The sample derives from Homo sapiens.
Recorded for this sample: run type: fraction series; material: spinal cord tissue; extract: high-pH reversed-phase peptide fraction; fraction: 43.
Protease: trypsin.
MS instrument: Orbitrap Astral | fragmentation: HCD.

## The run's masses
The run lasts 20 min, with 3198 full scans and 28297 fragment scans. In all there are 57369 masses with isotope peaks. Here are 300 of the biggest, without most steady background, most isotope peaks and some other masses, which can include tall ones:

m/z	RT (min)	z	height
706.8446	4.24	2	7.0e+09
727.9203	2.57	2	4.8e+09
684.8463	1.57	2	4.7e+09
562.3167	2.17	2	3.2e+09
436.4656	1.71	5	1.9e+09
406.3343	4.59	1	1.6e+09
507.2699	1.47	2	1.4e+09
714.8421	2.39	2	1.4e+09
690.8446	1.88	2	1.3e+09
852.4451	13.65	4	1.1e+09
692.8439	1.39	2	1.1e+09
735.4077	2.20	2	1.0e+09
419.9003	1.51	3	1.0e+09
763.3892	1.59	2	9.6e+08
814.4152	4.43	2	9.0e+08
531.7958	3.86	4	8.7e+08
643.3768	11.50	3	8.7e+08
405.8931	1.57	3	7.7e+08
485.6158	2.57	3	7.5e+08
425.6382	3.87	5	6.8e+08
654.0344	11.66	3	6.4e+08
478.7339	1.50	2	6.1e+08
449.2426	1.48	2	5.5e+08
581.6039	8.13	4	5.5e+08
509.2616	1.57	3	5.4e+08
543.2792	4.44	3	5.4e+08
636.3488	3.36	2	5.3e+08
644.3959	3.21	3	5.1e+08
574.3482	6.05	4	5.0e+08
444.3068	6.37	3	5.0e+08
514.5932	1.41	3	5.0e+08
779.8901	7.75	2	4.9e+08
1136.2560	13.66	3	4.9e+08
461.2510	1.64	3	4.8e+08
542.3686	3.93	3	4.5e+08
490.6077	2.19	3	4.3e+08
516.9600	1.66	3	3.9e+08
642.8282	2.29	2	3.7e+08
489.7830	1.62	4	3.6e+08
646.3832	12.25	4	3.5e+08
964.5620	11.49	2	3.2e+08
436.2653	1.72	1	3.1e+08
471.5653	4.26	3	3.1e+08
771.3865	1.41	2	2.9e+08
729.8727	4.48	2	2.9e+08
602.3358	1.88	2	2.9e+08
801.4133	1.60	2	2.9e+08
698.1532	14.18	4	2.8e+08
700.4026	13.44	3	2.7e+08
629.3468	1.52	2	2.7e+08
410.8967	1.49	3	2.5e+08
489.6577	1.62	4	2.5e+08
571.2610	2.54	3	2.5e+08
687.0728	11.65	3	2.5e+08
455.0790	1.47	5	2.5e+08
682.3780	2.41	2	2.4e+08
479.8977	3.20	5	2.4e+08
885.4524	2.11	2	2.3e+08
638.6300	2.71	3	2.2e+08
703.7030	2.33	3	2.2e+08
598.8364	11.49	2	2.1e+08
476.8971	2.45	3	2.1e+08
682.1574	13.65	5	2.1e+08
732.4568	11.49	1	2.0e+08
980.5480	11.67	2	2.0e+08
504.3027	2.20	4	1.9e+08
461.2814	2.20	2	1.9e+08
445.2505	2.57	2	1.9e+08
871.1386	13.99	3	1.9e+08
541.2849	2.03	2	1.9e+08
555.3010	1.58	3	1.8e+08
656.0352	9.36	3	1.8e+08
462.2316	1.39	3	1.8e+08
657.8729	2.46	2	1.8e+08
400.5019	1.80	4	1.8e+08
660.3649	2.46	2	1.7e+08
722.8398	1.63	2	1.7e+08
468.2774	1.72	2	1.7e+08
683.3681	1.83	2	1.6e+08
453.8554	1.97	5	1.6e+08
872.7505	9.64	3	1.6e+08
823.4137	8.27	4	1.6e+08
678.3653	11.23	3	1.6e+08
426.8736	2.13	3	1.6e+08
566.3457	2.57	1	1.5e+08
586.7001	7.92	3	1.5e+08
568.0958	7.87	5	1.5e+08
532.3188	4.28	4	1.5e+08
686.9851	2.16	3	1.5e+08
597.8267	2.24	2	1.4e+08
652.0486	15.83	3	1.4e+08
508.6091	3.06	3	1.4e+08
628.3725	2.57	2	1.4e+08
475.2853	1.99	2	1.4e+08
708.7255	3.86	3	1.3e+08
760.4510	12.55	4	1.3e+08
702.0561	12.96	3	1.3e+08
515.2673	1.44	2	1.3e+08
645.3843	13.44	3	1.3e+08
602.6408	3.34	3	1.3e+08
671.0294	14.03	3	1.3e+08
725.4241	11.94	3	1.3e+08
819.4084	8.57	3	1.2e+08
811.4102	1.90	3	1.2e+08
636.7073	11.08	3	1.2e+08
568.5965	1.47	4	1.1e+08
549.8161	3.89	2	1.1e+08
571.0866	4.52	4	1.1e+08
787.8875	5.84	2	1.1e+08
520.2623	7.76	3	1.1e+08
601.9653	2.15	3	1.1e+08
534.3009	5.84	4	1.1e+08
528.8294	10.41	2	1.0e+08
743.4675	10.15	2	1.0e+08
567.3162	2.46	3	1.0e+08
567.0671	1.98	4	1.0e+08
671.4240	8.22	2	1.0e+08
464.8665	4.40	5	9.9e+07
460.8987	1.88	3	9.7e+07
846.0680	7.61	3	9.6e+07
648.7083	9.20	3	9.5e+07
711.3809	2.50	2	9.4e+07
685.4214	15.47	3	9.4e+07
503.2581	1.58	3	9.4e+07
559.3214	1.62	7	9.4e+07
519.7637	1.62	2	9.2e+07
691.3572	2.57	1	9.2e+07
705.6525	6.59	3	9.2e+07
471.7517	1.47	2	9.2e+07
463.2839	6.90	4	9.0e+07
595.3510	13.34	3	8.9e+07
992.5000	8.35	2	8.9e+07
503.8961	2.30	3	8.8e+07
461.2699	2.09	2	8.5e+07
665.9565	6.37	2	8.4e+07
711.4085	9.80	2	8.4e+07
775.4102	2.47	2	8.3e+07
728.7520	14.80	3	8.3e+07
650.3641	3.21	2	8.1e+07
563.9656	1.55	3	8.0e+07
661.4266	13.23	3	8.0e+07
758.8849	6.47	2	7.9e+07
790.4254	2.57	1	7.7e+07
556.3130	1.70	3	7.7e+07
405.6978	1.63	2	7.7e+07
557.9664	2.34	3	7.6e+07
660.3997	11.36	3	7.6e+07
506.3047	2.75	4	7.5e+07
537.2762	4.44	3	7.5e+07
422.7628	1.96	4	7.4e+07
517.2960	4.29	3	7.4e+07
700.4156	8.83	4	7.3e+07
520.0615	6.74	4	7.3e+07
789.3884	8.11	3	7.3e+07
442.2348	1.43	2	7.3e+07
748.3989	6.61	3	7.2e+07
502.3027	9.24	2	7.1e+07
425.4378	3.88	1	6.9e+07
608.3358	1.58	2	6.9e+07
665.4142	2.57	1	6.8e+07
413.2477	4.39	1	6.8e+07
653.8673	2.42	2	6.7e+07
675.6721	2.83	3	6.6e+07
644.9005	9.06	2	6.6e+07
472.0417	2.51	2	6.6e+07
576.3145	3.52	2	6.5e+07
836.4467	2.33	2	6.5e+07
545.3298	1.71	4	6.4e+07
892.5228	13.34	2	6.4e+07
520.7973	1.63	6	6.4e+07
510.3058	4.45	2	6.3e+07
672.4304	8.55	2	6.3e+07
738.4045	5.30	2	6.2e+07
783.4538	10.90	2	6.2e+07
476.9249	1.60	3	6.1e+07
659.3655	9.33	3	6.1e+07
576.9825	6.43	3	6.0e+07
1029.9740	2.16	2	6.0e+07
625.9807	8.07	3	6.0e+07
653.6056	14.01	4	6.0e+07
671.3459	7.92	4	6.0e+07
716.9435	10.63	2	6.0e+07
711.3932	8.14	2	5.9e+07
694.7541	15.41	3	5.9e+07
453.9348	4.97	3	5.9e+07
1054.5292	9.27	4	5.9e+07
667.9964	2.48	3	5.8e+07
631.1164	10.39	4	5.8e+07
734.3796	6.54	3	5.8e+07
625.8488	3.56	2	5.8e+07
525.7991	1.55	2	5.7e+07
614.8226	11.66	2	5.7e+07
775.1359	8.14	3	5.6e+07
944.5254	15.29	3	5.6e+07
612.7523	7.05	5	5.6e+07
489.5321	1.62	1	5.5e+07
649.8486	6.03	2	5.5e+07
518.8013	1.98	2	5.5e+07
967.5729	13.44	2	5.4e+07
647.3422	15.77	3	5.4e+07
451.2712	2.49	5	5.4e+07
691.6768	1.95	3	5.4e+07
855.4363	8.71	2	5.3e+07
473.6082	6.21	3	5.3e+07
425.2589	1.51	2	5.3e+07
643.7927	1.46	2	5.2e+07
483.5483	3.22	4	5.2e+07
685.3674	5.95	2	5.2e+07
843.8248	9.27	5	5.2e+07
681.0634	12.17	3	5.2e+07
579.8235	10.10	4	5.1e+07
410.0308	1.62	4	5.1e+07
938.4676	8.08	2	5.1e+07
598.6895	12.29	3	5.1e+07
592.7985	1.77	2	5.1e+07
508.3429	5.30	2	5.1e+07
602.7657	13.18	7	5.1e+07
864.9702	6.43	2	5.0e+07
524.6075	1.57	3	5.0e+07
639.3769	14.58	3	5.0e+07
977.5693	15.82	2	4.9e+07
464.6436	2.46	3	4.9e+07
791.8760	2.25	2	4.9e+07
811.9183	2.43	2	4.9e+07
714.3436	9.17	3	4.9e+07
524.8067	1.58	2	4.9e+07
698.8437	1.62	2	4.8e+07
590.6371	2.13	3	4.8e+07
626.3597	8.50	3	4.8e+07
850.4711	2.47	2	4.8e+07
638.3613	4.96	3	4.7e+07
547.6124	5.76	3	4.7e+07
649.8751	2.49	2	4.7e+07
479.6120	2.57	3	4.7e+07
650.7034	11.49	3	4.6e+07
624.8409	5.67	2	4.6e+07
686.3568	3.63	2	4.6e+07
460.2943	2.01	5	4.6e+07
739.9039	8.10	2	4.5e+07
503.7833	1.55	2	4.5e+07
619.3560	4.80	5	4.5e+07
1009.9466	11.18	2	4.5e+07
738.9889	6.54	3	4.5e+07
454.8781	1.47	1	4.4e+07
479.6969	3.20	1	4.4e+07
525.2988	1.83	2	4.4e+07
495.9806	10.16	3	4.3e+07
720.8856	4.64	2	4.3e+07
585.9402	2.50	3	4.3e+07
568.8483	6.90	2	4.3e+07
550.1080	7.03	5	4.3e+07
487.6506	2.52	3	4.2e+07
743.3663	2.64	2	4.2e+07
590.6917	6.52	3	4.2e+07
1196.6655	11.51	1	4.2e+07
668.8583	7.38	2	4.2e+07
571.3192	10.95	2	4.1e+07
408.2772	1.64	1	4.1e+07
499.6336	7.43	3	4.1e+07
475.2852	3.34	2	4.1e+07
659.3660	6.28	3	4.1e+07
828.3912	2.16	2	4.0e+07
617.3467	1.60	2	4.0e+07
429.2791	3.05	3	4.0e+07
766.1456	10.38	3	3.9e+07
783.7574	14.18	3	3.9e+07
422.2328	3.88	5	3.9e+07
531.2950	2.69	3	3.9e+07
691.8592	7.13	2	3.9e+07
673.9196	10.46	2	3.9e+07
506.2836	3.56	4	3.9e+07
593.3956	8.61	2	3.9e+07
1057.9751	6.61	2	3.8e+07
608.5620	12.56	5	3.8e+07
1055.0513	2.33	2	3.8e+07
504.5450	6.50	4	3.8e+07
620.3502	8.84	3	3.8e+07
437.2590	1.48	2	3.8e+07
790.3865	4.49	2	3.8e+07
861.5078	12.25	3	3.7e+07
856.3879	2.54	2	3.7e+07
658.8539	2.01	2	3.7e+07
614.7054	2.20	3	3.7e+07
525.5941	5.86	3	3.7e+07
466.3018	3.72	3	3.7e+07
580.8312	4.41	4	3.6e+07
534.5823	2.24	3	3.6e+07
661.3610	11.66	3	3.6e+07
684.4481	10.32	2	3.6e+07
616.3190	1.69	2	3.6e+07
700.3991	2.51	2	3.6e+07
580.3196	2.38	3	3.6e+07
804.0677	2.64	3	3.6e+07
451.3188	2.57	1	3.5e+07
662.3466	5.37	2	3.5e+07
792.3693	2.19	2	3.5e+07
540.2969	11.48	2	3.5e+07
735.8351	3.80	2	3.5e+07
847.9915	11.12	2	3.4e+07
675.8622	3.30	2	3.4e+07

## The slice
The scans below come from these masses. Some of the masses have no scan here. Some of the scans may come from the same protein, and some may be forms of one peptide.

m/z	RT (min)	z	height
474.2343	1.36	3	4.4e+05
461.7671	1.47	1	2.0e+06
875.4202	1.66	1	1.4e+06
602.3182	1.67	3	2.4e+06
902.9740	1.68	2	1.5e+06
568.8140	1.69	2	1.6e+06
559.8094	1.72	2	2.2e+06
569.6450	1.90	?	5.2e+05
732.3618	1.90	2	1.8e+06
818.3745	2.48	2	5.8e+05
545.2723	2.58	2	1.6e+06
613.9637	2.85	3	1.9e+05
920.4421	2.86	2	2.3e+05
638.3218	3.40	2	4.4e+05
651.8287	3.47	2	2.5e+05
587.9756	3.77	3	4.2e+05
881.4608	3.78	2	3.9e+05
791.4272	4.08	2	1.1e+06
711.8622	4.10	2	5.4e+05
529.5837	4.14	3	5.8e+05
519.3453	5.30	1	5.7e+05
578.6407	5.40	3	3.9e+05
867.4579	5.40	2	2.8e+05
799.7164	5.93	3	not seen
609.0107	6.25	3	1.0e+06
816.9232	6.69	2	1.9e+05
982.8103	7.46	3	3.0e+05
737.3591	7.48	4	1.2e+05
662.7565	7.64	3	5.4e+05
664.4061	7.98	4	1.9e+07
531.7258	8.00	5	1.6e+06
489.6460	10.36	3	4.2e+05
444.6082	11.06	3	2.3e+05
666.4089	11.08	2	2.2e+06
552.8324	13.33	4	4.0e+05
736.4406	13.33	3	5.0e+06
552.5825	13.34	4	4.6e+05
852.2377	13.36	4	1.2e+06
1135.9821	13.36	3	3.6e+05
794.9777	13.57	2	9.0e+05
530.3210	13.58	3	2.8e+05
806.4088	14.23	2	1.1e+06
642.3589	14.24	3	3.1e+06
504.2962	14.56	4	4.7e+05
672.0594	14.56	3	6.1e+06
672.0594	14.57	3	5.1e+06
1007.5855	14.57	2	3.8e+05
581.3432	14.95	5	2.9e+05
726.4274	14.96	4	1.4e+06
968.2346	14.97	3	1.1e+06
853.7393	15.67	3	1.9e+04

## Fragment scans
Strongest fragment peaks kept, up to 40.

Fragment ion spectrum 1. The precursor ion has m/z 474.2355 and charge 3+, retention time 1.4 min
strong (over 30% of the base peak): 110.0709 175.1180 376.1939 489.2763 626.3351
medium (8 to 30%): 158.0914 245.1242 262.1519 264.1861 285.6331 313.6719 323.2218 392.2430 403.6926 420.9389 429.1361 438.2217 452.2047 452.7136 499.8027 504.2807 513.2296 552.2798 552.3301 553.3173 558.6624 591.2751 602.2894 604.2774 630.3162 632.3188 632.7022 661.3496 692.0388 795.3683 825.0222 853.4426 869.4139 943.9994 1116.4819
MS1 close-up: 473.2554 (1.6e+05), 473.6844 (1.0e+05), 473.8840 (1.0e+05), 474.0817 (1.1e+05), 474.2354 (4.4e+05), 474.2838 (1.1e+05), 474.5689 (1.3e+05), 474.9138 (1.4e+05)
Plausible peptides:
* [TMTpro]-SC[Carbamidomethyl]QDHLNSR [confident]
From: Spectrin beta chain, non-erythrocytic 4 (SPTBN4, Q9H254)
What each peak is:
  110.0709 immonium H
  158.0914 y1-NH3
  175.1180 y1
  245.1242 y2-NH3
  262.1519 y2
  313.6719 y5++
  376.1939 y3
  392.2430 b1
  489.2763 y4
  552.2798 b2
  626.3351 y5
  795.3683 b4
  869.4139 y7

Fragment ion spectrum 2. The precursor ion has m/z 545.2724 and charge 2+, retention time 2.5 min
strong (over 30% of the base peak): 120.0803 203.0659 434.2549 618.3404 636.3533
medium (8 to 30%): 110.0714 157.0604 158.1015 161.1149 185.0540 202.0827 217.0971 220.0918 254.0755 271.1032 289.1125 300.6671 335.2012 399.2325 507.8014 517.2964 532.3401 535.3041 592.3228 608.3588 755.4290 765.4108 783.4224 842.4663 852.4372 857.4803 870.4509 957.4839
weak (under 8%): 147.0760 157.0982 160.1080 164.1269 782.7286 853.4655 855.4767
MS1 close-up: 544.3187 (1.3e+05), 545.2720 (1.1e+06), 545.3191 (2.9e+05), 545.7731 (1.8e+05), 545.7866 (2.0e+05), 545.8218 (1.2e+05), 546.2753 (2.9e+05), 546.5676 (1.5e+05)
Plausible peptides:
* [TMTpro]-ETTFSSN [confident]
From: Actin-binding LIM protein 1 (ABLIM1, O14639)
What each peak is:
  120.0803 immonium F
  202.0827 y2-H2O
  203.0659 y2-NH3
  220.0918 y2
  289.1125 y3-H2O
  434.2549 b1
  517.2964 b2-H2O
  535.3041 b2
  608.3588 a3
  618.3404 b3-H2O
  636.3533 b3
  755.4290 a4
  765.4108 b4-H2O
  783.4224 b4
  852.4372 b5-H2O
  870.4509 b5
  957.4839 b6

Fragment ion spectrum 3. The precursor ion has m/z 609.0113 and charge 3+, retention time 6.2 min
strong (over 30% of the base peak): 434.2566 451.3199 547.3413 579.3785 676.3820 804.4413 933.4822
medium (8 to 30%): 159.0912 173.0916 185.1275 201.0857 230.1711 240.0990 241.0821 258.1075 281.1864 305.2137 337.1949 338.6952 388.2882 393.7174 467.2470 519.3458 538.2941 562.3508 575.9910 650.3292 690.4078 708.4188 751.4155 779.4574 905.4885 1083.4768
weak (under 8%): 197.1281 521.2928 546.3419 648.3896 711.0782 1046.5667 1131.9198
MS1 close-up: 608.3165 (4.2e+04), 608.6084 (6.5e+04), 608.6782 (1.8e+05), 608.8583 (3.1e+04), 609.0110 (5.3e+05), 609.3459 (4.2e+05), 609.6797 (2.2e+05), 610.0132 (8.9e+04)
Plausible peptides:
* [TMTpro]-ELEQELAEQK[TMTpro] [confident]
From: Nesprin-1 (SYNE1, Q8NF91)
What each peak is:
  173.0916 internal AE-CO
  185.1275 internal LA
  201.0857 internal AE
  240.0990 internal EQ-H2O
  258.1075 internal EQ
  305.2137 whole tag
  434.2566 b1
  451.3199 y1
  519.3458 a2
  547.3413 b2
  562.3508 y2-NH3
  579.3785 y2
  648.3896 a3
  676.3820 b3
  690.4078 y3-H2O
  708.4188 y3
  779.4574 y4
  804.4413 b4
  905.4885 a5
  933.4822 b5
  1046.5667 b6

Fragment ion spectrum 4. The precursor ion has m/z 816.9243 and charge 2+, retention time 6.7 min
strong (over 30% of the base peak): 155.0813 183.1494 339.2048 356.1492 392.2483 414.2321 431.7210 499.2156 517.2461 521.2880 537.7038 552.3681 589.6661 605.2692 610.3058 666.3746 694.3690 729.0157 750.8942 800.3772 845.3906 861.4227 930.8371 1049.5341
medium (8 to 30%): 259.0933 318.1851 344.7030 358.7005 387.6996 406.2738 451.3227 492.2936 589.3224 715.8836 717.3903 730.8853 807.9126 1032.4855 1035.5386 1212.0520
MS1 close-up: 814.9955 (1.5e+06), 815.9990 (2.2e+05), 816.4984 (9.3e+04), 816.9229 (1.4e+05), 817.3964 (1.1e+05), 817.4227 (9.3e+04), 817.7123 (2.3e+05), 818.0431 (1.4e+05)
Plausible peptides:
* [TMTpro]-SNTSPEELGPLAN [possible]
From: Talin-1 (TLN1, Q9Y490), if the peptide is right
What each peak is:
  392.2483 b1
  414.2321 y4
  589.3224 b3-H2O
  666.3746 a4
  694.3690 b4
  807.9126 p-H2O++
  1032.4855 b7-NH3

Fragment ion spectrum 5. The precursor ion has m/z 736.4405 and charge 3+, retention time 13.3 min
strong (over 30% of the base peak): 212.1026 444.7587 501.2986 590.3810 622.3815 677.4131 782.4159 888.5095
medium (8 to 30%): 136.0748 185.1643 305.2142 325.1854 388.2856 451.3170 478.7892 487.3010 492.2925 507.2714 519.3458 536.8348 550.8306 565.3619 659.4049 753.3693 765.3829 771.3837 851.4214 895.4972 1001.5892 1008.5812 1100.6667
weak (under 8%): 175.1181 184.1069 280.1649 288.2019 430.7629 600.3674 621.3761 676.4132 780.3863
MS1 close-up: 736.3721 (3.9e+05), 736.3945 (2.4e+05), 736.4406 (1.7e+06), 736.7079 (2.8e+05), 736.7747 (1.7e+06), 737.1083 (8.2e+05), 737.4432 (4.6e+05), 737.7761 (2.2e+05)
Plausible peptides:
* [TMTpro]-TLASPNIVVILC[Carbamidomethyl]GNK[TMTpro] [confident]
From: Ras-related protein Rab-4B (RAB4B, P61018)
What each peak is:
  184.1069 internal PN-CO
  212.1026 internal PN
  305.2142 whole tag
  325.1854 internal PNI
  451.3170 y1
  519.3458 b2
  565.3619 y2
  590.3810 b3
  622.3815 y3
  659.4049 b4-H2O
  677.4131 b4
  765.3829 y4-NH3
  782.4159 y4
  888.5095 b6
  895.4972 y5
  1001.5892 b7
  1008.5812 y6
  1100.6667 b8

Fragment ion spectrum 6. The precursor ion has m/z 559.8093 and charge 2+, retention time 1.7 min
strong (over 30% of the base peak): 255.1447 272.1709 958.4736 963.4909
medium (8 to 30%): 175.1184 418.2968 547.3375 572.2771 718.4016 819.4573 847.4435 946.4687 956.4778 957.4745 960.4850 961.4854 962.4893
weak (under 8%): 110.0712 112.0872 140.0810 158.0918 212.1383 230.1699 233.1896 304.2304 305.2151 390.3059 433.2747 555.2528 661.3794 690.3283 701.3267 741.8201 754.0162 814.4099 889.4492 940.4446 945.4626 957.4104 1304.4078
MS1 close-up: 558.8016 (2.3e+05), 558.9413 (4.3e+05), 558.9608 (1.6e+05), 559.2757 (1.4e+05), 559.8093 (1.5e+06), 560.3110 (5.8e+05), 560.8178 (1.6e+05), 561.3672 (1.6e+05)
Plausible peptides:
* [TMTpro]-LENGEPR [confident]
From: Receptor-type tyrosine-protein phosphatase F (PTPRF, P10586)
What each peak is:
  112.0872 immonium R-NH3
  158.0918 y1-NH3
  175.1184 y1
  255.1447 y2-NH3
  272.1709 y2
  305.2151 whole tag
  390.3059 a1
  418.2968 b1
  547.3375 b2
  555.2528 y5-NH3
  572.2771 y5
  661.3794 b3
  718.4016 b4
  847.4435 b5

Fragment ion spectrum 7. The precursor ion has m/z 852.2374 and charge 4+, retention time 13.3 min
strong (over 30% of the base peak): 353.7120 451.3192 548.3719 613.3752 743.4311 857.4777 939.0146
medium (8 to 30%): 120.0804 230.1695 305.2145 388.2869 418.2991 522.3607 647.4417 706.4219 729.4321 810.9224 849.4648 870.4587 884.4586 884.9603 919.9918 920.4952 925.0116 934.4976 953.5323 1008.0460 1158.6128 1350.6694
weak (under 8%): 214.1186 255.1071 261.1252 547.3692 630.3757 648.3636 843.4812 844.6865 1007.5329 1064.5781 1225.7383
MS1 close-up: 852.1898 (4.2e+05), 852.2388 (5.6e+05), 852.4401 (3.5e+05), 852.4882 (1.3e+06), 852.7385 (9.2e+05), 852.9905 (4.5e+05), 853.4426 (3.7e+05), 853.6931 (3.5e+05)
Plausible peptides:
* [TMTpro]-LPDYK[TMTpro]PYPMYPATTSLVNVVPK[TMTpro] [probable]
From: Cyclin-dependent kinase 5 (CDK5, Q00535)
What each peak is:
  214.1186 internal VN
  261.1252 internal PY
  305.2145 whole tag
  418.2991 b1
  451.3192 y1
  548.3719 y2
  613.3752 b5++
  630.3757 b3
  647.4417 y3
  743.4311 b7++
  857.4777 b9++
  939.0146 b10++
  1064.5781 b13-H2O++
  1158.6128 b15-H2O++
  1225.7383 b5

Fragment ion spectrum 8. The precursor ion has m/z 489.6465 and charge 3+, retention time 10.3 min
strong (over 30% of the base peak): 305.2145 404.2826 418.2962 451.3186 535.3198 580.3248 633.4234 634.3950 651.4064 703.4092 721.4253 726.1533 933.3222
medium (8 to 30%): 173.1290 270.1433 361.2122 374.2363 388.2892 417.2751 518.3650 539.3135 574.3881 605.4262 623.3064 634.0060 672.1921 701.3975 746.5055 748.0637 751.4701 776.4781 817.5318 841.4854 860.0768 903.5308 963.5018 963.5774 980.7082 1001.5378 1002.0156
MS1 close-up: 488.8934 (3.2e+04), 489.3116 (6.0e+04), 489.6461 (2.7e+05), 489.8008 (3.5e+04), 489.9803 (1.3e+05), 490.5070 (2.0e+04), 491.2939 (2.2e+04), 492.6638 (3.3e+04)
Plausible peptides:
* [TMTpro]-VMVSIS[Dehydrated]LK[TMTpro] [probable]
From: Actin-related protein 2/3 complex subunit 2 (ARPC2, O15144)
What each peak is:
  270.1433 internal SIS[Dehydrated]
  305.2145 whole tag
  404.2826 b1
  417.2751 y5++
  451.3186 y1
  535.3198 b2
  633.4234 y3
  634.3950 b3
  703.4092 b4-H2O
  721.4253 b4
  746.5055 y4
  903.5308 b6

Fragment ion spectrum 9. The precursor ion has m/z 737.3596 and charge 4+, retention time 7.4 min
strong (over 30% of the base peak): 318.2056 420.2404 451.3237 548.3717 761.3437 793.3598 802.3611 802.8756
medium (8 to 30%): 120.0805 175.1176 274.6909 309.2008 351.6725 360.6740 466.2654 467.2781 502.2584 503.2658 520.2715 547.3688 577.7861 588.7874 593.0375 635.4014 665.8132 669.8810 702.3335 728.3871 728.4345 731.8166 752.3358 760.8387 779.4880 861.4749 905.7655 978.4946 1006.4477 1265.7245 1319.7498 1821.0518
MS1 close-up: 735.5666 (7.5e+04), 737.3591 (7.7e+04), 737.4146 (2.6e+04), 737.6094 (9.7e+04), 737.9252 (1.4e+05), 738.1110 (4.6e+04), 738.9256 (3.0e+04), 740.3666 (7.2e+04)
Plausible peptides:
* [TMTpro]-DHFGLEGDEESTM[Oxidation]LEDSVSPK[TMTpro] [probable]
From: Talin-1 (TLN1, Q9Y490)
What each peak is:
  120.0805 immonium F
  274.6909 y2++
  309.2008 y3-H2O++
  318.2056 y3++
  420.2404 b1
  451.3237 y1
  502.2584 b6++
  548.3717 y2
  635.4014 y3
  760.8387 b11++
  802.3611 b12-H2O++

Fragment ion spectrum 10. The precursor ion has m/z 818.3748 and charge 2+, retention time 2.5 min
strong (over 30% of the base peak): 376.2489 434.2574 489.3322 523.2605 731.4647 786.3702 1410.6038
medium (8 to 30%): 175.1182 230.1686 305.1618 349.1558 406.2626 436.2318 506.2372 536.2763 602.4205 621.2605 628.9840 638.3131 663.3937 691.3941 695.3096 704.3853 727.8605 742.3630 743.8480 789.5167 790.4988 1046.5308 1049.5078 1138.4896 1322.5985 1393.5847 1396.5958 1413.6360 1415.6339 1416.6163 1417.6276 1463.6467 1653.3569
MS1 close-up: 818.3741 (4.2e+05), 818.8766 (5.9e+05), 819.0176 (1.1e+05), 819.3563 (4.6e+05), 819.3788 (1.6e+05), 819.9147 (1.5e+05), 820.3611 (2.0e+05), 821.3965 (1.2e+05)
Plausible peptides:
* [TMTpro]-ESGIC[Carbamidomethyl]M[Oxidation]DSGGFR [probable]
From: Secernin-2 (SCRN2, Q96FV2)
What each peak is:
  175.1182 y1
  305.1618 y2-NH3
  406.2626 a1
  434.2574 b1
  436.2318 y4
  506.2372 y5-NH3
  523.2605 y5
  621.2605 y6-NH3
  691.3941 b4
  786.3702 p-CH4SO++
  1138.4896 y11-CH4SO

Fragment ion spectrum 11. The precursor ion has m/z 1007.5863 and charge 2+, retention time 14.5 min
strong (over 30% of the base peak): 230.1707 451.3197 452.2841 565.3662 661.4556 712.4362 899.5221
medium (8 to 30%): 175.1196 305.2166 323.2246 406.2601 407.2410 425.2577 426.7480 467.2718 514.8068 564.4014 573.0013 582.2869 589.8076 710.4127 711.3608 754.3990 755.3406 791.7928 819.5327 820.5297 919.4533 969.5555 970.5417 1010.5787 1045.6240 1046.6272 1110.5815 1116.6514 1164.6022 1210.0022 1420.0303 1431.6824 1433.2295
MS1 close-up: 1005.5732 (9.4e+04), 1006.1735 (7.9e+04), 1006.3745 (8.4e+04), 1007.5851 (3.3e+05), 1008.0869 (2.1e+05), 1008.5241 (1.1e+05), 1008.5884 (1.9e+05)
Plausible peptides:
* [TMTpro]-FIFWAPESAPLK[TMTpro] [confident]
From: Cofilin-1 (CFL1, P23528) (or a close relative)
What each peak is:
  305.2166 whole tag
  451.3197 y1
  452.2841 b1
  514.8068 y7-NH3++
  564.4014 y2
  565.3662 b2
  661.4556 y3
  712.4362 b3
  819.5327 y5
  969.5555 b5
  1045.6240 y7
  1046.6272 y7 isotope
  1116.6514 y8

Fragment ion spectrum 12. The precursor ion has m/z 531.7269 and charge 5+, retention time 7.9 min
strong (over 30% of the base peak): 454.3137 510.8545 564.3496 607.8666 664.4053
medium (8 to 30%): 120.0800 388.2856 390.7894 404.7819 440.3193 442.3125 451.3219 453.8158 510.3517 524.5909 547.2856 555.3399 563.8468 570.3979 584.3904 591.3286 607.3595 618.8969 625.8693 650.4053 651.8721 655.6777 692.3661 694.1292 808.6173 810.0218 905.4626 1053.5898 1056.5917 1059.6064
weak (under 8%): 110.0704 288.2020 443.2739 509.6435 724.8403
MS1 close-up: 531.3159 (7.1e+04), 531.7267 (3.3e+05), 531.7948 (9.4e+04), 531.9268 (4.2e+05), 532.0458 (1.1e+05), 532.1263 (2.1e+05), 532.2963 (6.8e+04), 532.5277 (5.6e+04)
Plausible peptides:
* [TMTpro]-K[TMTpro]AVLFC[Carbamidomethyl]LSEDK[TMTpro]K[TMTpro] [confident]
From: Cofilin-1 (CFL1, P23528)
What each peak is:
  120.0800 immonium F
  404.7819 b2++
  442.3125 y2++
  443.2739 y6+++
  451.3219 y1
  454.3137 b3++
  510.8545 b4++
  555.3399 y4-H2O++
  564.3496 y4++
  584.3904 b5++
  607.8666 y5++
  664.4053 b6++

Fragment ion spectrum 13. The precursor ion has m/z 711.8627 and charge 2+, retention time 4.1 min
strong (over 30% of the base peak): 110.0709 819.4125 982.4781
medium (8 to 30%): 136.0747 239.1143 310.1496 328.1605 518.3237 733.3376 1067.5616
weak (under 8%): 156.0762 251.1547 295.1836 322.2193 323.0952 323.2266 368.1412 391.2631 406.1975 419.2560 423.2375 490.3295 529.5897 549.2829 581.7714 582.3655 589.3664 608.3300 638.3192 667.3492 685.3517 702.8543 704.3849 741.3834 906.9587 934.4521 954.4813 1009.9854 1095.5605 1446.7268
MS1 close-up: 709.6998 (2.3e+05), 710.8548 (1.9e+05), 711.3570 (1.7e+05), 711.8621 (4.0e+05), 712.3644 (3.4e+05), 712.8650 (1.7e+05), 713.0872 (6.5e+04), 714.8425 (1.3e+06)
Plausible peptides:
* [TMTpro]-NVADDYIHTA [confident]
From: Sorting nexin-5 (SNX5, Q9Y5X3)
What each peak is:
  110.0709 immonium H
  136.0747 immonium Y
  239.1143 internal HT
  310.1496 y3-H2O
  328.1605 y3
  391.2631 a1
  419.2560 b1
  423.2375 y4-H2O
  490.3295 a2
  518.3237 b2
  589.3664 b3
  702.8543 p-H2O++
  704.3849 b4
  819.4125 b5
  954.4813 a6
  982.4781 b6
  1067.5616 a7
  1095.5605 b7

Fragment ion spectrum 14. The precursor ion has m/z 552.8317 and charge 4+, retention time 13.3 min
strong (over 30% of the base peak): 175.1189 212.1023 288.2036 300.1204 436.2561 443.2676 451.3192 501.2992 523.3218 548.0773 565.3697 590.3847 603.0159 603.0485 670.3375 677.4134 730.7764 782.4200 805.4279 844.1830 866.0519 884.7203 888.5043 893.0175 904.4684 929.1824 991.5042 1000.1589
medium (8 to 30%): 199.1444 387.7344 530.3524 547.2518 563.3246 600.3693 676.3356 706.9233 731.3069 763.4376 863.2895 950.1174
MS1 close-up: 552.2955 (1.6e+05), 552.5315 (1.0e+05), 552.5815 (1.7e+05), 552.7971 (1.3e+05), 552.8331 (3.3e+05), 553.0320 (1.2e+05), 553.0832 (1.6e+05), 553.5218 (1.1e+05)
Plausible peptides:
* [TMTpro]-TLASPNIVVILC[Carbamidomethyl]GNK[TMTpro] via the M+1 peak [probable]
From: Ras-related protein Rab-4B (RAB4B, P61018)
What each peak is:
  451.3192 y1
  523.3218 internal PNIVV
  548.0773 p-H2O++++
  565.3697 y2
  590.3847 b3
  677.4134 b4
  782.4200 y4
  888.5043 b6
  893.0175 y14-NH3++

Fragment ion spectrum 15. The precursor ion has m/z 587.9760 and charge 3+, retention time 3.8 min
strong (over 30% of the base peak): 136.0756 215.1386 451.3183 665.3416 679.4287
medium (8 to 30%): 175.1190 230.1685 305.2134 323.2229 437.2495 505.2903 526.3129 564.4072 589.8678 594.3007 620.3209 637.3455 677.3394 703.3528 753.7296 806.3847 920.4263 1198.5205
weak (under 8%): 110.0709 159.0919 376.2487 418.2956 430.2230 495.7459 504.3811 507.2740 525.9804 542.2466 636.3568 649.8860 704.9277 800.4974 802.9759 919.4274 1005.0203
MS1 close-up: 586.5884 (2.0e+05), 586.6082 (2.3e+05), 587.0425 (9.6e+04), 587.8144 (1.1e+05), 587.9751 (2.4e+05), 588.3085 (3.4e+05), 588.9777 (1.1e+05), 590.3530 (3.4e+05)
Plausible peptides:
* [TMTpro]-AEDGENYDIK[TMTpro] [confident]
From: Tubulin-specific chaperone A (TBCA, O75347)
What each peak is:
  136.0756 immonium Y
  305.2134 whole tag
  376.2487 b1
  451.3183 y1
  505.2903 b2
  564.4072 y2
  620.3209 b3
  677.3394 b4
  679.4287 y3
  806.3847 b5
  920.4263 b6
  1198.5205 b8

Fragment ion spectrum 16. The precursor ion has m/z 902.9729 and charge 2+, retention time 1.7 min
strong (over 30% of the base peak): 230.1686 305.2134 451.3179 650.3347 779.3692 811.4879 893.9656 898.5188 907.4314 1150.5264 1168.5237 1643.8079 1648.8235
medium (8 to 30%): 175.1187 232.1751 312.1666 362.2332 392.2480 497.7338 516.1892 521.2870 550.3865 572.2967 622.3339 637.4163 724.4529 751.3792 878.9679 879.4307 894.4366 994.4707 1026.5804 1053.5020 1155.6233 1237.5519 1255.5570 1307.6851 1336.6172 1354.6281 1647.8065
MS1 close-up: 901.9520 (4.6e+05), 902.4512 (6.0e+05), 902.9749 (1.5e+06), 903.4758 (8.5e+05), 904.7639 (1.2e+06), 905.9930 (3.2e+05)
Plausible peptides:
* [TMTpro]-SEEEQSSSSVK[TMTpro] [confident]
From: Heterogeneous nuclear ribonucleoproteins C1/C2 (HNRNPC, P07910)
What each peak is:
  305.2134 whole tag
  392.2480 b1
  451.3179 y1
  516.1892 internal EEEQ
  521.2870 b2
  550.3865 y2
  622.3339 a3
  637.4163 y3
  650.3347 b3
  724.4529 y4
  751.3792 a4
  779.3692 b4
  811.4879 y5
  893.9656 p-H2O++
  898.5188 y6
  907.4314 b5
  994.4707 b6
  1026.5804 y7
  1150.5264 b8-H2O
  1155.6233 y8
  1168.5237 b8
  1237.5519 b9-H2O
  1255.5570 b9
  1336.6172 b10-H2O
  1354.6281 b10

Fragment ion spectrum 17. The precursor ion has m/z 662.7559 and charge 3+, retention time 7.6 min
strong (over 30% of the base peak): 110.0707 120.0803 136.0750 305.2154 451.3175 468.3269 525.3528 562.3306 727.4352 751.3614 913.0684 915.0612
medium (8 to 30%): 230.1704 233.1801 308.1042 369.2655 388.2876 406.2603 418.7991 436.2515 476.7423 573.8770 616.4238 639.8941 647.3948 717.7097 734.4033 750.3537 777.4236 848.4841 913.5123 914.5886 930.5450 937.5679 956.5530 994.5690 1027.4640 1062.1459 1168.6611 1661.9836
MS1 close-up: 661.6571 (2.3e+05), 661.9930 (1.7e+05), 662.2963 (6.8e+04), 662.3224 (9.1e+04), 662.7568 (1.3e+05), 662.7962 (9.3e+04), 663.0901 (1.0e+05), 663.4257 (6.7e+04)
Plausible peptides:
* [TMTpro]-K[TMTpro]VVNPLFEK[TMTpro] [confident]
From: Large ribosomal subunit protein eL8 (RPL7A, P62424)
What each peak is:
  120.0803 immonium F
  305.2154 whole tag
  369.2655 b1++
  418.7991 b2++
  451.3175 y1
  468.3269 b3++
  525.3528 b4++
  573.8770 b5++
  727.4352 y3
  937.5679 y5

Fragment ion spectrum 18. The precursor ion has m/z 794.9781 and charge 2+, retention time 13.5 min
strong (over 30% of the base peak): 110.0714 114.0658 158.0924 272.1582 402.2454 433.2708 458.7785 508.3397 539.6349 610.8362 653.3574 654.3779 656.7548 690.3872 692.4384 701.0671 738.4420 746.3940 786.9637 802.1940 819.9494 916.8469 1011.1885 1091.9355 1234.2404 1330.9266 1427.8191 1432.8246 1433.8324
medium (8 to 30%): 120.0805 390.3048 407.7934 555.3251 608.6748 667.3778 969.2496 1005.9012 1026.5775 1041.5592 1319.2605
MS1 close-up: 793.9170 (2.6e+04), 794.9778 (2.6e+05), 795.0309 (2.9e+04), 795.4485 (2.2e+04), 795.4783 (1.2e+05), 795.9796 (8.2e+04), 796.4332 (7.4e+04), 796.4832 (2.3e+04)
Plausible peptides:
* [TMTpro]-QWALLTGLVGAR [probable]
From: Spectrin beta chain, non-erythrocytic 4 (SPTBN4, Q9H254)
What each peak is:
  158.0924 y1-NH3
  402.2454 y4
  433.2708 b1
  555.3251 y6-NH3
  690.3872 b3

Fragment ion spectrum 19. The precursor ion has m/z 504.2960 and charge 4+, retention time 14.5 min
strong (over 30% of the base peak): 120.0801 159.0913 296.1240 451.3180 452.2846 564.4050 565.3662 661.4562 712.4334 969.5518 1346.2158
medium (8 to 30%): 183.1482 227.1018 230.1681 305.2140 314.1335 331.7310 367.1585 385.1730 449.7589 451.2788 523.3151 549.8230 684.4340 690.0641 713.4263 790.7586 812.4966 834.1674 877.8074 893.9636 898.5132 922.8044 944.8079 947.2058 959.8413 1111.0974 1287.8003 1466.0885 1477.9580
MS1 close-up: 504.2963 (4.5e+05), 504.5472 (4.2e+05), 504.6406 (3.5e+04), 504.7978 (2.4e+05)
The same neutral mass as scan 11, in a different charge state and at about the same time. The peaks in common include scan 11's b1, b2, b3, b5, y1, y2 and y3.
Plausible peptides:
* [TMTpro]-FIFWAPESAPLK[TMTpro] [confident]
From: Cofilin-1 (CFL1, P23528) (or a close relative)
What each peak is:
  120.0801 immonium F
  159.0913 immonium W
  227.1018 internal PE
  296.1240 internal PES-H2O
  305.2140 whole tag
  314.1335 internal PES
  385.1730 internal APES
  451.3180 y1
  452.2846 b1
  523.3151 y7++
  549.8230 y8-H2O++
  564.4050 y2
  565.3662 b2
  661.4562 y3
  684.4340 a3
  712.4334 b3
  898.5132 b4
  969.5518 b5

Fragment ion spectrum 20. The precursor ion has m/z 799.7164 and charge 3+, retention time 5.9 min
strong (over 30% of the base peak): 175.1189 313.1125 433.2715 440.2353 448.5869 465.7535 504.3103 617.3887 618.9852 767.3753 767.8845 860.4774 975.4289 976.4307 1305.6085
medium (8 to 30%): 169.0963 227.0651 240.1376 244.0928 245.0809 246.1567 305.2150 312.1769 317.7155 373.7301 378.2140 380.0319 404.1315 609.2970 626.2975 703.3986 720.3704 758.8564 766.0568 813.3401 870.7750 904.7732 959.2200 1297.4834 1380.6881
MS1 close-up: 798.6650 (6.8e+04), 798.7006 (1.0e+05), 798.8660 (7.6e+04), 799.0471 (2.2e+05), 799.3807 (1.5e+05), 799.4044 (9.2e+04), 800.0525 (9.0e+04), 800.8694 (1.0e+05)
Plausible peptides:
* [TMTpro]-QALQDC[Carbamidomethyl]ASELGSFEDQHR via the M+2 peak [probable]
From: Nesprin-1 (SYNE1, Q8NF91)
What each peak is:
  175.1189 y1
  305.2150 whole tag
  312.1769 y2
  433.2715 b1
  440.2353 y3
  504.3103 b2
  617.3887 b3
  860.4774 b5
  975.4289 y8
  976.4307 y8 isotope

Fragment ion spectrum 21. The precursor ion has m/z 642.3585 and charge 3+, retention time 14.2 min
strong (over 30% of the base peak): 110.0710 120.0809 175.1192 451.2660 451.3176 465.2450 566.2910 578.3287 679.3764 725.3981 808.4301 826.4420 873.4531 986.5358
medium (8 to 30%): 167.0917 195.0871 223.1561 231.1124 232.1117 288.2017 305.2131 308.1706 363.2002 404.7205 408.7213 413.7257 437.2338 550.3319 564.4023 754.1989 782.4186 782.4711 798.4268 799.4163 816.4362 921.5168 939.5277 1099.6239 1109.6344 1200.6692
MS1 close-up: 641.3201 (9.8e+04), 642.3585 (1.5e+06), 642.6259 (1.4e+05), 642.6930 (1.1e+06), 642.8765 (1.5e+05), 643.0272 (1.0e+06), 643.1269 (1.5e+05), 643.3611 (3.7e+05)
Plausible peptides:
* [TMTpro]-C[Carbamidomethyl]LFTLLGHLDYIR [confident]
From: Coatomer subunit alpha (COPA, P53621)
What each peak is:
  110.0710 immonium H
  120.0809 immonium F
  167.0917 internal GH-CO
  175.1192 y1
  195.0871 internal GH
  288.2017 y2
  305.2131 whole tag
  308.1706 internal LGH
  408.7213 y6++
  437.2338 y7++
  451.2660 y3
  465.2450 b1
  550.3319 a2
  566.2910 y4
  578.3287 b2
  679.3764 y5
  725.3981 b3
  798.4268 y6-H2O
  799.4163 y6-NH3
  808.4301 b4-H2O
  816.4362 y6
  826.4420 b4
  873.4531 y7
  921.5168 b5-H2O
  939.5277 b5
  986.5358 y8
  1099.6239 y9
  1109.6344 b7
  1200.6692 y10

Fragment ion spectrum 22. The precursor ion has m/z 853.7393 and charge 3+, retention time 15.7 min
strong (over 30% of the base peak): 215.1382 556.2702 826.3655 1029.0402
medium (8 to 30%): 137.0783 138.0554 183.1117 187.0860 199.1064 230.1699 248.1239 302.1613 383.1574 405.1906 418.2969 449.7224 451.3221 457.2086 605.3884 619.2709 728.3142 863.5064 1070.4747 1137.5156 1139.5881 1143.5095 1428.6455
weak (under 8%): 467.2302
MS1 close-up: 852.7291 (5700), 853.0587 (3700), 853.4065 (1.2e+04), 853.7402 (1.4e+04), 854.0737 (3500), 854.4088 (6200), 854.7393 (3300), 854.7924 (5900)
Plausible peptides: not identified

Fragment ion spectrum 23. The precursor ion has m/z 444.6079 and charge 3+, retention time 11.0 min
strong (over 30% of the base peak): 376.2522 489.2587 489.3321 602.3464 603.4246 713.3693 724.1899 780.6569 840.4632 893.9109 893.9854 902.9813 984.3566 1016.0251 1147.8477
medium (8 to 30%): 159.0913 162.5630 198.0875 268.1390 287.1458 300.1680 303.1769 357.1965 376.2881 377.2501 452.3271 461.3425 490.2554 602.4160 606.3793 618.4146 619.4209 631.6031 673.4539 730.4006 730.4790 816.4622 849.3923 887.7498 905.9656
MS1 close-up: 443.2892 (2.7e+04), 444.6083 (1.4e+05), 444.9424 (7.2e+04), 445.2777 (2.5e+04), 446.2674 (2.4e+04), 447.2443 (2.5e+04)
Plausible peptides:
* [TMTpro]-ALLQLWQR [confident]
From: Nesprin-1 (SYNE1, Q8NF91)
What each peak is:
  159.0913 immonium W
  303.1769 y2
  357.1965 y5-NH3++
  376.2522 b1
  461.3425 a2
  489.2587 y3
  489.3321 b2
  602.3464 y4
  602.4160 b3
  713.3693 y5-NH3
  730.4006 y5
  730.4790 b4

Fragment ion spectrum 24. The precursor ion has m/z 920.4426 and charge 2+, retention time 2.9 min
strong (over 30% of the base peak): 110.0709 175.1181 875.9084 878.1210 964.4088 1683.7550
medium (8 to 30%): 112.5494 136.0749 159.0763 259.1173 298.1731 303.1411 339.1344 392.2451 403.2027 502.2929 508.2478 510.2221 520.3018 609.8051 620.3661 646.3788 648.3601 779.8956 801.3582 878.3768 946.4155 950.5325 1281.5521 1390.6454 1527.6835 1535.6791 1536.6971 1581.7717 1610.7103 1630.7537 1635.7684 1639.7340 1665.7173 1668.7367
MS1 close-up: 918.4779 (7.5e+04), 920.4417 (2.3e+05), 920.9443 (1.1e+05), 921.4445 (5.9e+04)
Plausible peptides:
* [TMTpro]-NTQIDNSWGSEER [probable]
From: Galectin-9 (LGALS9, O00182)
What each peak is:
  175.1181 y1
  502.2929 b2-H2O
  520.3018 b2
  620.3661 a3
  648.3601 b3
  964.4088 y8
  1390.6454 b10-NH3

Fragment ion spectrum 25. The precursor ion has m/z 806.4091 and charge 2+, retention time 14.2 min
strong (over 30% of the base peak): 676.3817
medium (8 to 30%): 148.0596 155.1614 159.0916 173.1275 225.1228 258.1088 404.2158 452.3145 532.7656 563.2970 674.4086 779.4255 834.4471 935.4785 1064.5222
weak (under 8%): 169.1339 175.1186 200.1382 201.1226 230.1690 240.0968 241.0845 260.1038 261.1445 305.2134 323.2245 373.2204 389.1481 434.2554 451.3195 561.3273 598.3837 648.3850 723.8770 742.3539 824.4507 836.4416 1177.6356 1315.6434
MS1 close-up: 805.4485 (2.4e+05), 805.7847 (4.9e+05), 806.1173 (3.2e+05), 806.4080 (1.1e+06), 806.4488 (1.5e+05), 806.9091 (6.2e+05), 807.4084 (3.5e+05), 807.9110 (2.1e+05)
Plausible peptides:
* [TMTpro]-EELMQELSSLE [confident]
From: Lys-63-specific deubiquitinase BRCC36 (BRCC3, P46736)
What each peak is:
  148.0596 y1
  173.1275 internal LS-CO
  201.1226 internal LS
  240.0968 internal QE-H2O
  258.1088 internal QE
  260.1038 internal MQ
  261.1445 y2
  305.2134 whole tag
  389.1481 internal MQE
  434.2554 b1
  563.2970 b2
  648.3850 a3
  676.3817 b3
  935.4785 b5
  1064.5222 b6

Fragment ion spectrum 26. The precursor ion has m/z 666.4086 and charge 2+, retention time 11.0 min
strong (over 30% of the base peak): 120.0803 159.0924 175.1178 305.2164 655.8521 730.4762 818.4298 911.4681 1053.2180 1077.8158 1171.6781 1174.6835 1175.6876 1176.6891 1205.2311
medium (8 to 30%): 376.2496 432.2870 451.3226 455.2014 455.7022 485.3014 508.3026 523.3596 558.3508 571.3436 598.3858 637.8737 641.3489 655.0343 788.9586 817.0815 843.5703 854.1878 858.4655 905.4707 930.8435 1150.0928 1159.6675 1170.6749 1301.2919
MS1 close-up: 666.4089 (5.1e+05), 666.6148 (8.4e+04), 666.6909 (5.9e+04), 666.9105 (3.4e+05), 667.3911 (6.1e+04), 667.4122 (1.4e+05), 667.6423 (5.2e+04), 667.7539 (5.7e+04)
Plausible peptides:
* [TMTpro]-ALLQLWQR [probable]
From: Nesprin-1 (SYNE1, Q8NF91)
What each peak is:
  159.0924 immonium W
  175.1178 y1
  305.2164 whole tag
  376.2496 b1
  730.4762 b4
  843.5703 b5

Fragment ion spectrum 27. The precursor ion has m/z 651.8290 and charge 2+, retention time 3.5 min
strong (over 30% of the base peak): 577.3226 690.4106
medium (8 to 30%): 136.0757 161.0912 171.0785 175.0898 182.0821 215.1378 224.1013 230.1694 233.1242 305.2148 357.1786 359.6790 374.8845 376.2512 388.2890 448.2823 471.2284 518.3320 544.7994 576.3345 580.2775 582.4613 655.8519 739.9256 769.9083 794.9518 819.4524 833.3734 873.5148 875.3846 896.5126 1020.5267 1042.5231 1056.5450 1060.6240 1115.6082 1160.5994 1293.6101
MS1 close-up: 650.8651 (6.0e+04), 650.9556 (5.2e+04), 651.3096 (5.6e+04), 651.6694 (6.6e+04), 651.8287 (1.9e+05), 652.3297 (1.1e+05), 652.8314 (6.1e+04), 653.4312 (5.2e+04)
Plausible peptides:
* [TMTpro]-ASNLENSTY [confident]
From: Coatomer subunit alpha (COPA, P53621)
What each peak is:
  136.0757 immonium Y
  182.0821 y1
  305.2148 whole tag
  357.1786 internal NLE
  376.2512 b1
  577.3226 b3
  690.4106 b4
  819.4524 b5
  1020.5267 b7

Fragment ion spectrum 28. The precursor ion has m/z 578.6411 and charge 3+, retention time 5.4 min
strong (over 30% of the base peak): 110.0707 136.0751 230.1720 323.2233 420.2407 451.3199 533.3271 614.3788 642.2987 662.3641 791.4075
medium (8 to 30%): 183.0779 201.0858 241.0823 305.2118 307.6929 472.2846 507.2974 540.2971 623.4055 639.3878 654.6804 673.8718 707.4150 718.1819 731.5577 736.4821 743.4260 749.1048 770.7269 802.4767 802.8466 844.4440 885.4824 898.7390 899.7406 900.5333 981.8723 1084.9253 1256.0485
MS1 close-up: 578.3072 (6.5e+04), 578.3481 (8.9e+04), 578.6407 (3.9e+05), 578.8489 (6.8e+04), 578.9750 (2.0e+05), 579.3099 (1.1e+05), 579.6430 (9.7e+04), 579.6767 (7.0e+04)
Plausible peptides:
* [TMTpro]-DLEEAEEYK[TMTpro] [confident]
From: Tubulin-specific chaperone A (TBCA, O75347)
What each peak is:
  136.0751 immonium Y
  183.0779 internal EA-H2O
  201.0858 internal EA
  305.2118 whole tag
  307.6929 y2++
  420.2407 b1
  451.3199 y1
  533.3271 b2
  614.3788 y2
  662.3641 b3
  743.4260 y3
  791.4075 b4
  844.4440 b5-H2O

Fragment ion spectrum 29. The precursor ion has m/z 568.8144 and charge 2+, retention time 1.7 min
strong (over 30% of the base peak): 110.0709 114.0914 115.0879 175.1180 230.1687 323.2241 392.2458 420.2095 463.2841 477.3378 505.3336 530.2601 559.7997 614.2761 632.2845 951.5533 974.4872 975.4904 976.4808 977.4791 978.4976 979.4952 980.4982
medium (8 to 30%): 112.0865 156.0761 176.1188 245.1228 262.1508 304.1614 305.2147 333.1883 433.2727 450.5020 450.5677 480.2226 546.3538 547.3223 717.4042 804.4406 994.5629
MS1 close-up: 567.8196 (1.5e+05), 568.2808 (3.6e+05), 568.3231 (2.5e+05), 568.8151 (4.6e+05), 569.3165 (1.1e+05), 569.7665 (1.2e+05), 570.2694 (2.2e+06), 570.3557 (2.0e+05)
Plausible peptides:
* [TMTpro]-LQEEASR [probable]
From: Nesprin-1 (SYNE1, Q8NF91)
What each peak is:
  112.0865 immonium R-NH3
  175.1180 y1
  245.1228 y2-NH3
  262.1508 y2
  305.2147 whole tag
  333.1883 y3
  546.3538 b2
  559.7997 p-H2O++
  804.4406 b4

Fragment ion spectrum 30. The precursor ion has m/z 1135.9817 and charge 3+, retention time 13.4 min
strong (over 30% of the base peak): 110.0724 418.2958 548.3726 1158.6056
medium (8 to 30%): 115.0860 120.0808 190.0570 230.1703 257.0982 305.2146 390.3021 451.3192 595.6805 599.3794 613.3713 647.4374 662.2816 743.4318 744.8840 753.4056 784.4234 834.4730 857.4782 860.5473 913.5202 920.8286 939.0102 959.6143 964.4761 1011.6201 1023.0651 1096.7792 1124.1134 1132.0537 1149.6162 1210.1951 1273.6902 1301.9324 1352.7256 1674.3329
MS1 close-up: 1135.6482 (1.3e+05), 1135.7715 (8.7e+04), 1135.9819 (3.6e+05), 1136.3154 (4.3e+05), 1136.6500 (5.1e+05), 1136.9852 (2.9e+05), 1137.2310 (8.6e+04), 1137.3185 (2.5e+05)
The same neutral mass as scan 7, at another charge and at about the same time. The peaks in common include that scan's b1, b5++, b7++, b9++, b10++, y1, y2 and y3.
Plausible peptides:
* [TMTpro]-LPDYK[TMTpro]PYPMYPATTSLVNVVPK[TMTpro] [confident]
From: Cyclin-dependent kinase 5 (CDK5, Q00535)
What each peak is:
  305.2146 whole tag
  390.3021 a1
  418.2958 b1
  451.3192 y1
  548.3726 y2
  613.3713 b5++
  647.4374 y3
  743.4318 b7++
  857.4782 b9++
  860.5473 y5
  939.0102 b10++
  959.6143 y6
  1023.0651 b12++
  1124.1134 b14++
  1158.6056 b15-H2O++
  1273.6902 b17++

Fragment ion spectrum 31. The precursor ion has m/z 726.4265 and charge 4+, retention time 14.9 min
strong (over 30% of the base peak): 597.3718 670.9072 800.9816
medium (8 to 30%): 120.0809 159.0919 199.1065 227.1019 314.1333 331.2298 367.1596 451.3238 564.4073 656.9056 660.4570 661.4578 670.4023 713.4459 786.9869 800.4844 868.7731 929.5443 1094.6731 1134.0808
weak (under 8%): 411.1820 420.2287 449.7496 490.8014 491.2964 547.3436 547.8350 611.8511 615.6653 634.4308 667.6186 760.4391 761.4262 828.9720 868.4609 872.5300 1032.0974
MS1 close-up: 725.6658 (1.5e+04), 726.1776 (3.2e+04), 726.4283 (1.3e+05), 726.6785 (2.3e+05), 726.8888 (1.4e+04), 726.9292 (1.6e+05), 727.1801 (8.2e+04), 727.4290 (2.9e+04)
Against scan 11, the neutral mass is about 888.52 Da heavier. The peaks in common include scan 11's y1, y2 and y3.
Plausible peptides:
* [TMTpro]-K[TMTpro]EDLVFIFWAPESAPLK[TMTpro] [confident]
From: Cofilin-1 (CFL1, P23528) (or a close relative)
What each peak is:
  120.0809 immonium F
  159.0919 immonium W
  199.1065 internal PE-CO
  227.1019 internal PE
  314.1333 internal PES
  331.2298 y3++
  451.3238 y1
  491.2964 b3++
  547.8350 b4++
  564.4073 y2
  597.3718 b5++
  661.4578 y3
  670.9072 b6++
  800.9816 b8++
  929.5443 b10++
  1094.6731 b4

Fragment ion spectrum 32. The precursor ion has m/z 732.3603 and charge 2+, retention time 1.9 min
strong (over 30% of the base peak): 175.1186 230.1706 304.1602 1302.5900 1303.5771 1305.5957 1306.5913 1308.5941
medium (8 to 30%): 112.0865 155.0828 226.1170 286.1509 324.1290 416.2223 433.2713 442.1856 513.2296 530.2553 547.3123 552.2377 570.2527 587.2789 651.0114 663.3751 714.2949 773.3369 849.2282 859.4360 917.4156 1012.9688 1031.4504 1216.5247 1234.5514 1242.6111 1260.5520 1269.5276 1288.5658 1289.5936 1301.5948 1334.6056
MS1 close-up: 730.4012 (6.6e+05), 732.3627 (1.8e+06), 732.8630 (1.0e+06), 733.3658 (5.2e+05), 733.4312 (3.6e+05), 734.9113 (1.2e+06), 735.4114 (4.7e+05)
Plausible peptides:
* [TMTpro]-QNGSWGPEER [confident]
From: Galectin-9 (LGALS9, O00182)
What each peak is:
  112.0865 immonium R-NH3
  175.1186 y1
  286.1509 y2-H2O
  304.1602 y2
  433.2713 b1
  513.2296 y4-NH3
  530.2553 y4
  547.3123 b2
  570.2527 y5-NH3
  587.2789 y5
  859.4360 b5-H2O
  917.4156 y8
  1031.4504 y9
  1289.5936 b9

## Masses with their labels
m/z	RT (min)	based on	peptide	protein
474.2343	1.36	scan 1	[TMTpro]-SC[Carbamidomethyl]QDHLNSR	SPTBN4
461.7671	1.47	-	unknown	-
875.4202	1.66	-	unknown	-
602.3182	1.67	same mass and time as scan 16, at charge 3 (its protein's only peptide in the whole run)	[TMTpro]-SEEEQSSSSVK[TMTpro]	HNRNPC (rests on one peptide)
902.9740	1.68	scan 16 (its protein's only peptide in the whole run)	[TMTpro]-SEEEQSSSSVK[TMTpro]	HNRNPC (rests on one peptide)
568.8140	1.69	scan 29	[TMTpro]-LQEEASR	SYNE1
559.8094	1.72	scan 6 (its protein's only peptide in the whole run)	[TMTpro]-LENGEPR	PTPRF (rests on one peptide)
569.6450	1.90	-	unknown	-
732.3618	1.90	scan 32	[TMTpro]-QNGSWGPEER	LGALS9
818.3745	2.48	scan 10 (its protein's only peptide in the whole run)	[TMTpro]-ESGIC[Carbamidomethyl]M[Oxidation]DSGGFR	SCRN2 (rests on one peptide)
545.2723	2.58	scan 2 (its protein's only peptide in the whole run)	[TMTpro]-ETTFSSN	ABLIM1 (rests on one peptide)
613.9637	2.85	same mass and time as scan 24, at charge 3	[TMTpro]-NTQIDNSWGSEER	LGALS9
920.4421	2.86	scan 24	[TMTpro]-NTQIDNSWGSEER	LGALS9
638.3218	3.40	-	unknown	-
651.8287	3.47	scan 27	[TMTpro]-ASNLENSTY	COPA
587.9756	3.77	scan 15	[TMTpro]-AEDGENYDIK[TMTpro]	TBCA
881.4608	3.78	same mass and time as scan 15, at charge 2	[TMTpro]-AEDGENYDIK[TMTpro]	TBCA
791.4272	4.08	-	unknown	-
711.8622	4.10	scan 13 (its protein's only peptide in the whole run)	[TMTpro]-NVADDYIHTA	SNX5 (rests on one peptide)
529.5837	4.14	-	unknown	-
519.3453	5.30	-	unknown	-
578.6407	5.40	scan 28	[TMTpro]-DLEEAEEYK[TMTpro]	TBCA
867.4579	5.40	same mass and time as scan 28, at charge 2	[TMTpro]-DLEEAEEYK[TMTpro]	TBCA
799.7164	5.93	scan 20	[TMTpro]-QALQDC[Carbamidomethyl]ASELGSFEDQHR via the M+2 peak	SYNE1
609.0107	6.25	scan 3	[TMTpro]-ELEQELAEQK[TMTpro]	SYNE1
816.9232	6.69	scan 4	[TMTpro]-SNTSPEELGPLAN (uncertain)	TLN1, if the peptide is right
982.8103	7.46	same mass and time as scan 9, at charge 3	[TMTpro]-DHFGLEGDEESTM[Oxidation]LEDSVSPK[TMTpro]	TLN1
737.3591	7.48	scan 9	[TMTpro]-DHFGLEGDEESTM[Oxidation]LEDSVSPK[TMTpro]	TLN1
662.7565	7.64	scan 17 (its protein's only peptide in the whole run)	[TMTpro]-K[TMTpro]VVNPLFEK[TMTpro]	RPL7A (rests on one peptide)
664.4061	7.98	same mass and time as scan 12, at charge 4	[TMTpro]-K[TMTpro]AVLFC[Carbamidomethyl]LSEDK[TMTpro]K[TMTpro]	CFL1
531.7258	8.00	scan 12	[TMTpro]-K[TMTpro]AVLFC[Carbamidomethyl]LSEDK[TMTpro]K[TMTpro]	CFL1
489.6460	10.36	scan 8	[TMTpro]-VMVSIS[Dehydrated]LK[TMTpro]	ARPC2
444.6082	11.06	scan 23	[TMTpro]-ALLQLWQR	SYNE1
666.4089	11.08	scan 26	[TMTpro]-ALLQLWQR	SYNE1
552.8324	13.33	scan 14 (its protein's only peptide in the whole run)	[TMTpro]-TLASPNIVVILC[Carbamidomethyl]GNK[TMTpro] via the M+1 peak	RAB4B (rests on one peptide)
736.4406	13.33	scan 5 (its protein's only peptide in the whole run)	[TMTpro]-TLASPNIVVILC[Carbamidomethyl]GNK[TMTpro]	RAB4B (rests on one peptide)
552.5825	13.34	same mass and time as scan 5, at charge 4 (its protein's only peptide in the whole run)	[TMTpro]-TLASPNIVVILC[Carbamidomethyl]GNK[TMTpro]	RAB4B (rests on one peptide)
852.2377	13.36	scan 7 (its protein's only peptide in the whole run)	[TMTpro]-LPDYK[TMTpro]PYPMYPATTSLVNVVPK[TMTpro]	CDK5 (rests on one peptide)
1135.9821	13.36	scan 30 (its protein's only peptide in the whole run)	[TMTpro]-LPDYK[TMTpro]PYPMYPATTSLVNVVPK[TMTpro]	CDK5 (rests on one peptide)
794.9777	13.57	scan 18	[TMTpro]-QWALLTGLVGAR	SPTBN4
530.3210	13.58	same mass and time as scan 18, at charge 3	[TMTpro]-QWALLTGLVGAR	SPTBN4
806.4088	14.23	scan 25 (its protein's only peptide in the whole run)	[TMTpro]-EELMQELSSLE	BRCC3 (rests on one peptide)
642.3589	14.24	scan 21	[TMTpro]-C[Carbamidomethyl]LFTLLGHLDYIR	COPA
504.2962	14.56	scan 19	[TMTpro]-FIFWAPESAPLK[TMTpro]	CFL1 (or a close relative)
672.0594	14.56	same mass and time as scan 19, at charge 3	[TMTpro]-FIFWAPESAPLK[TMTpro]	CFL1 (or a close relative)
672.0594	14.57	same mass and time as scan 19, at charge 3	[TMTpro]-FIFWAPESAPLK[TMTpro]	CFL1 (or a close relative)
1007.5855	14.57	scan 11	[TMTpro]-FIFWAPESAPLK[TMTpro]	CFL1 (or a close relative)
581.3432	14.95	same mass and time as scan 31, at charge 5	[TMTpro]-K[TMTpro]EDLVFIFWAPESAPLK[TMTpro]	CFL1 (or a close relative)
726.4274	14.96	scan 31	[TMTpro]-K[TMTpro]EDLVFIFWAPESAPLK[TMTpro]	CFL1 (or a close relative)
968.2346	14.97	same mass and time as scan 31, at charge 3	[TMTpro]-K[TMTpro]EDLVFIFWAPESAPLK[TMTpro]	CFL1 (or a close relative)
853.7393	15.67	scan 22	unknown	-

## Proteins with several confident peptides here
- Scans 1 and 18: 2 peptides of Spectrin beta chain, non-erythrocytic 4 (SPTBN4, Q9H254). These scans cover residues 516-527 and 960-968 of its 2564 residues.
- Scans 3, 20, 23, 26 and 29: 4 peptides of Nesprin-1 (SYNE1, Q8NF91). These scans cover residues 2508-2525, 5715-5721, 6236-6245 and 7236-7243 of its 8797 residues.
- Scans 11, 12, 19 and 31: 3 peptides of Cofilin-1 (CFL1, P23528). These scans cover residues 34-45 and 96-112 of its 166 residues. 2 of the peptides could also come from a close relative.
- Scans 15 and 28: 2 peptides of Tubulin-specific chaperone A (TBCA, O75347). These scans cover residues 42-51 and 87-95 of its 108 residues.
- Scans 21 and 27: 2 peptides of Coatomer subunit alpha (COPA, P53621). These scans cover residues 85-97 and 383-391 of its 1224 residues.
- Scans 24 and 32: 2 peptides of Galectin-9 (LGALS9, O00182). These scans cover residues 78-87 and 280-292 of its 355 residues.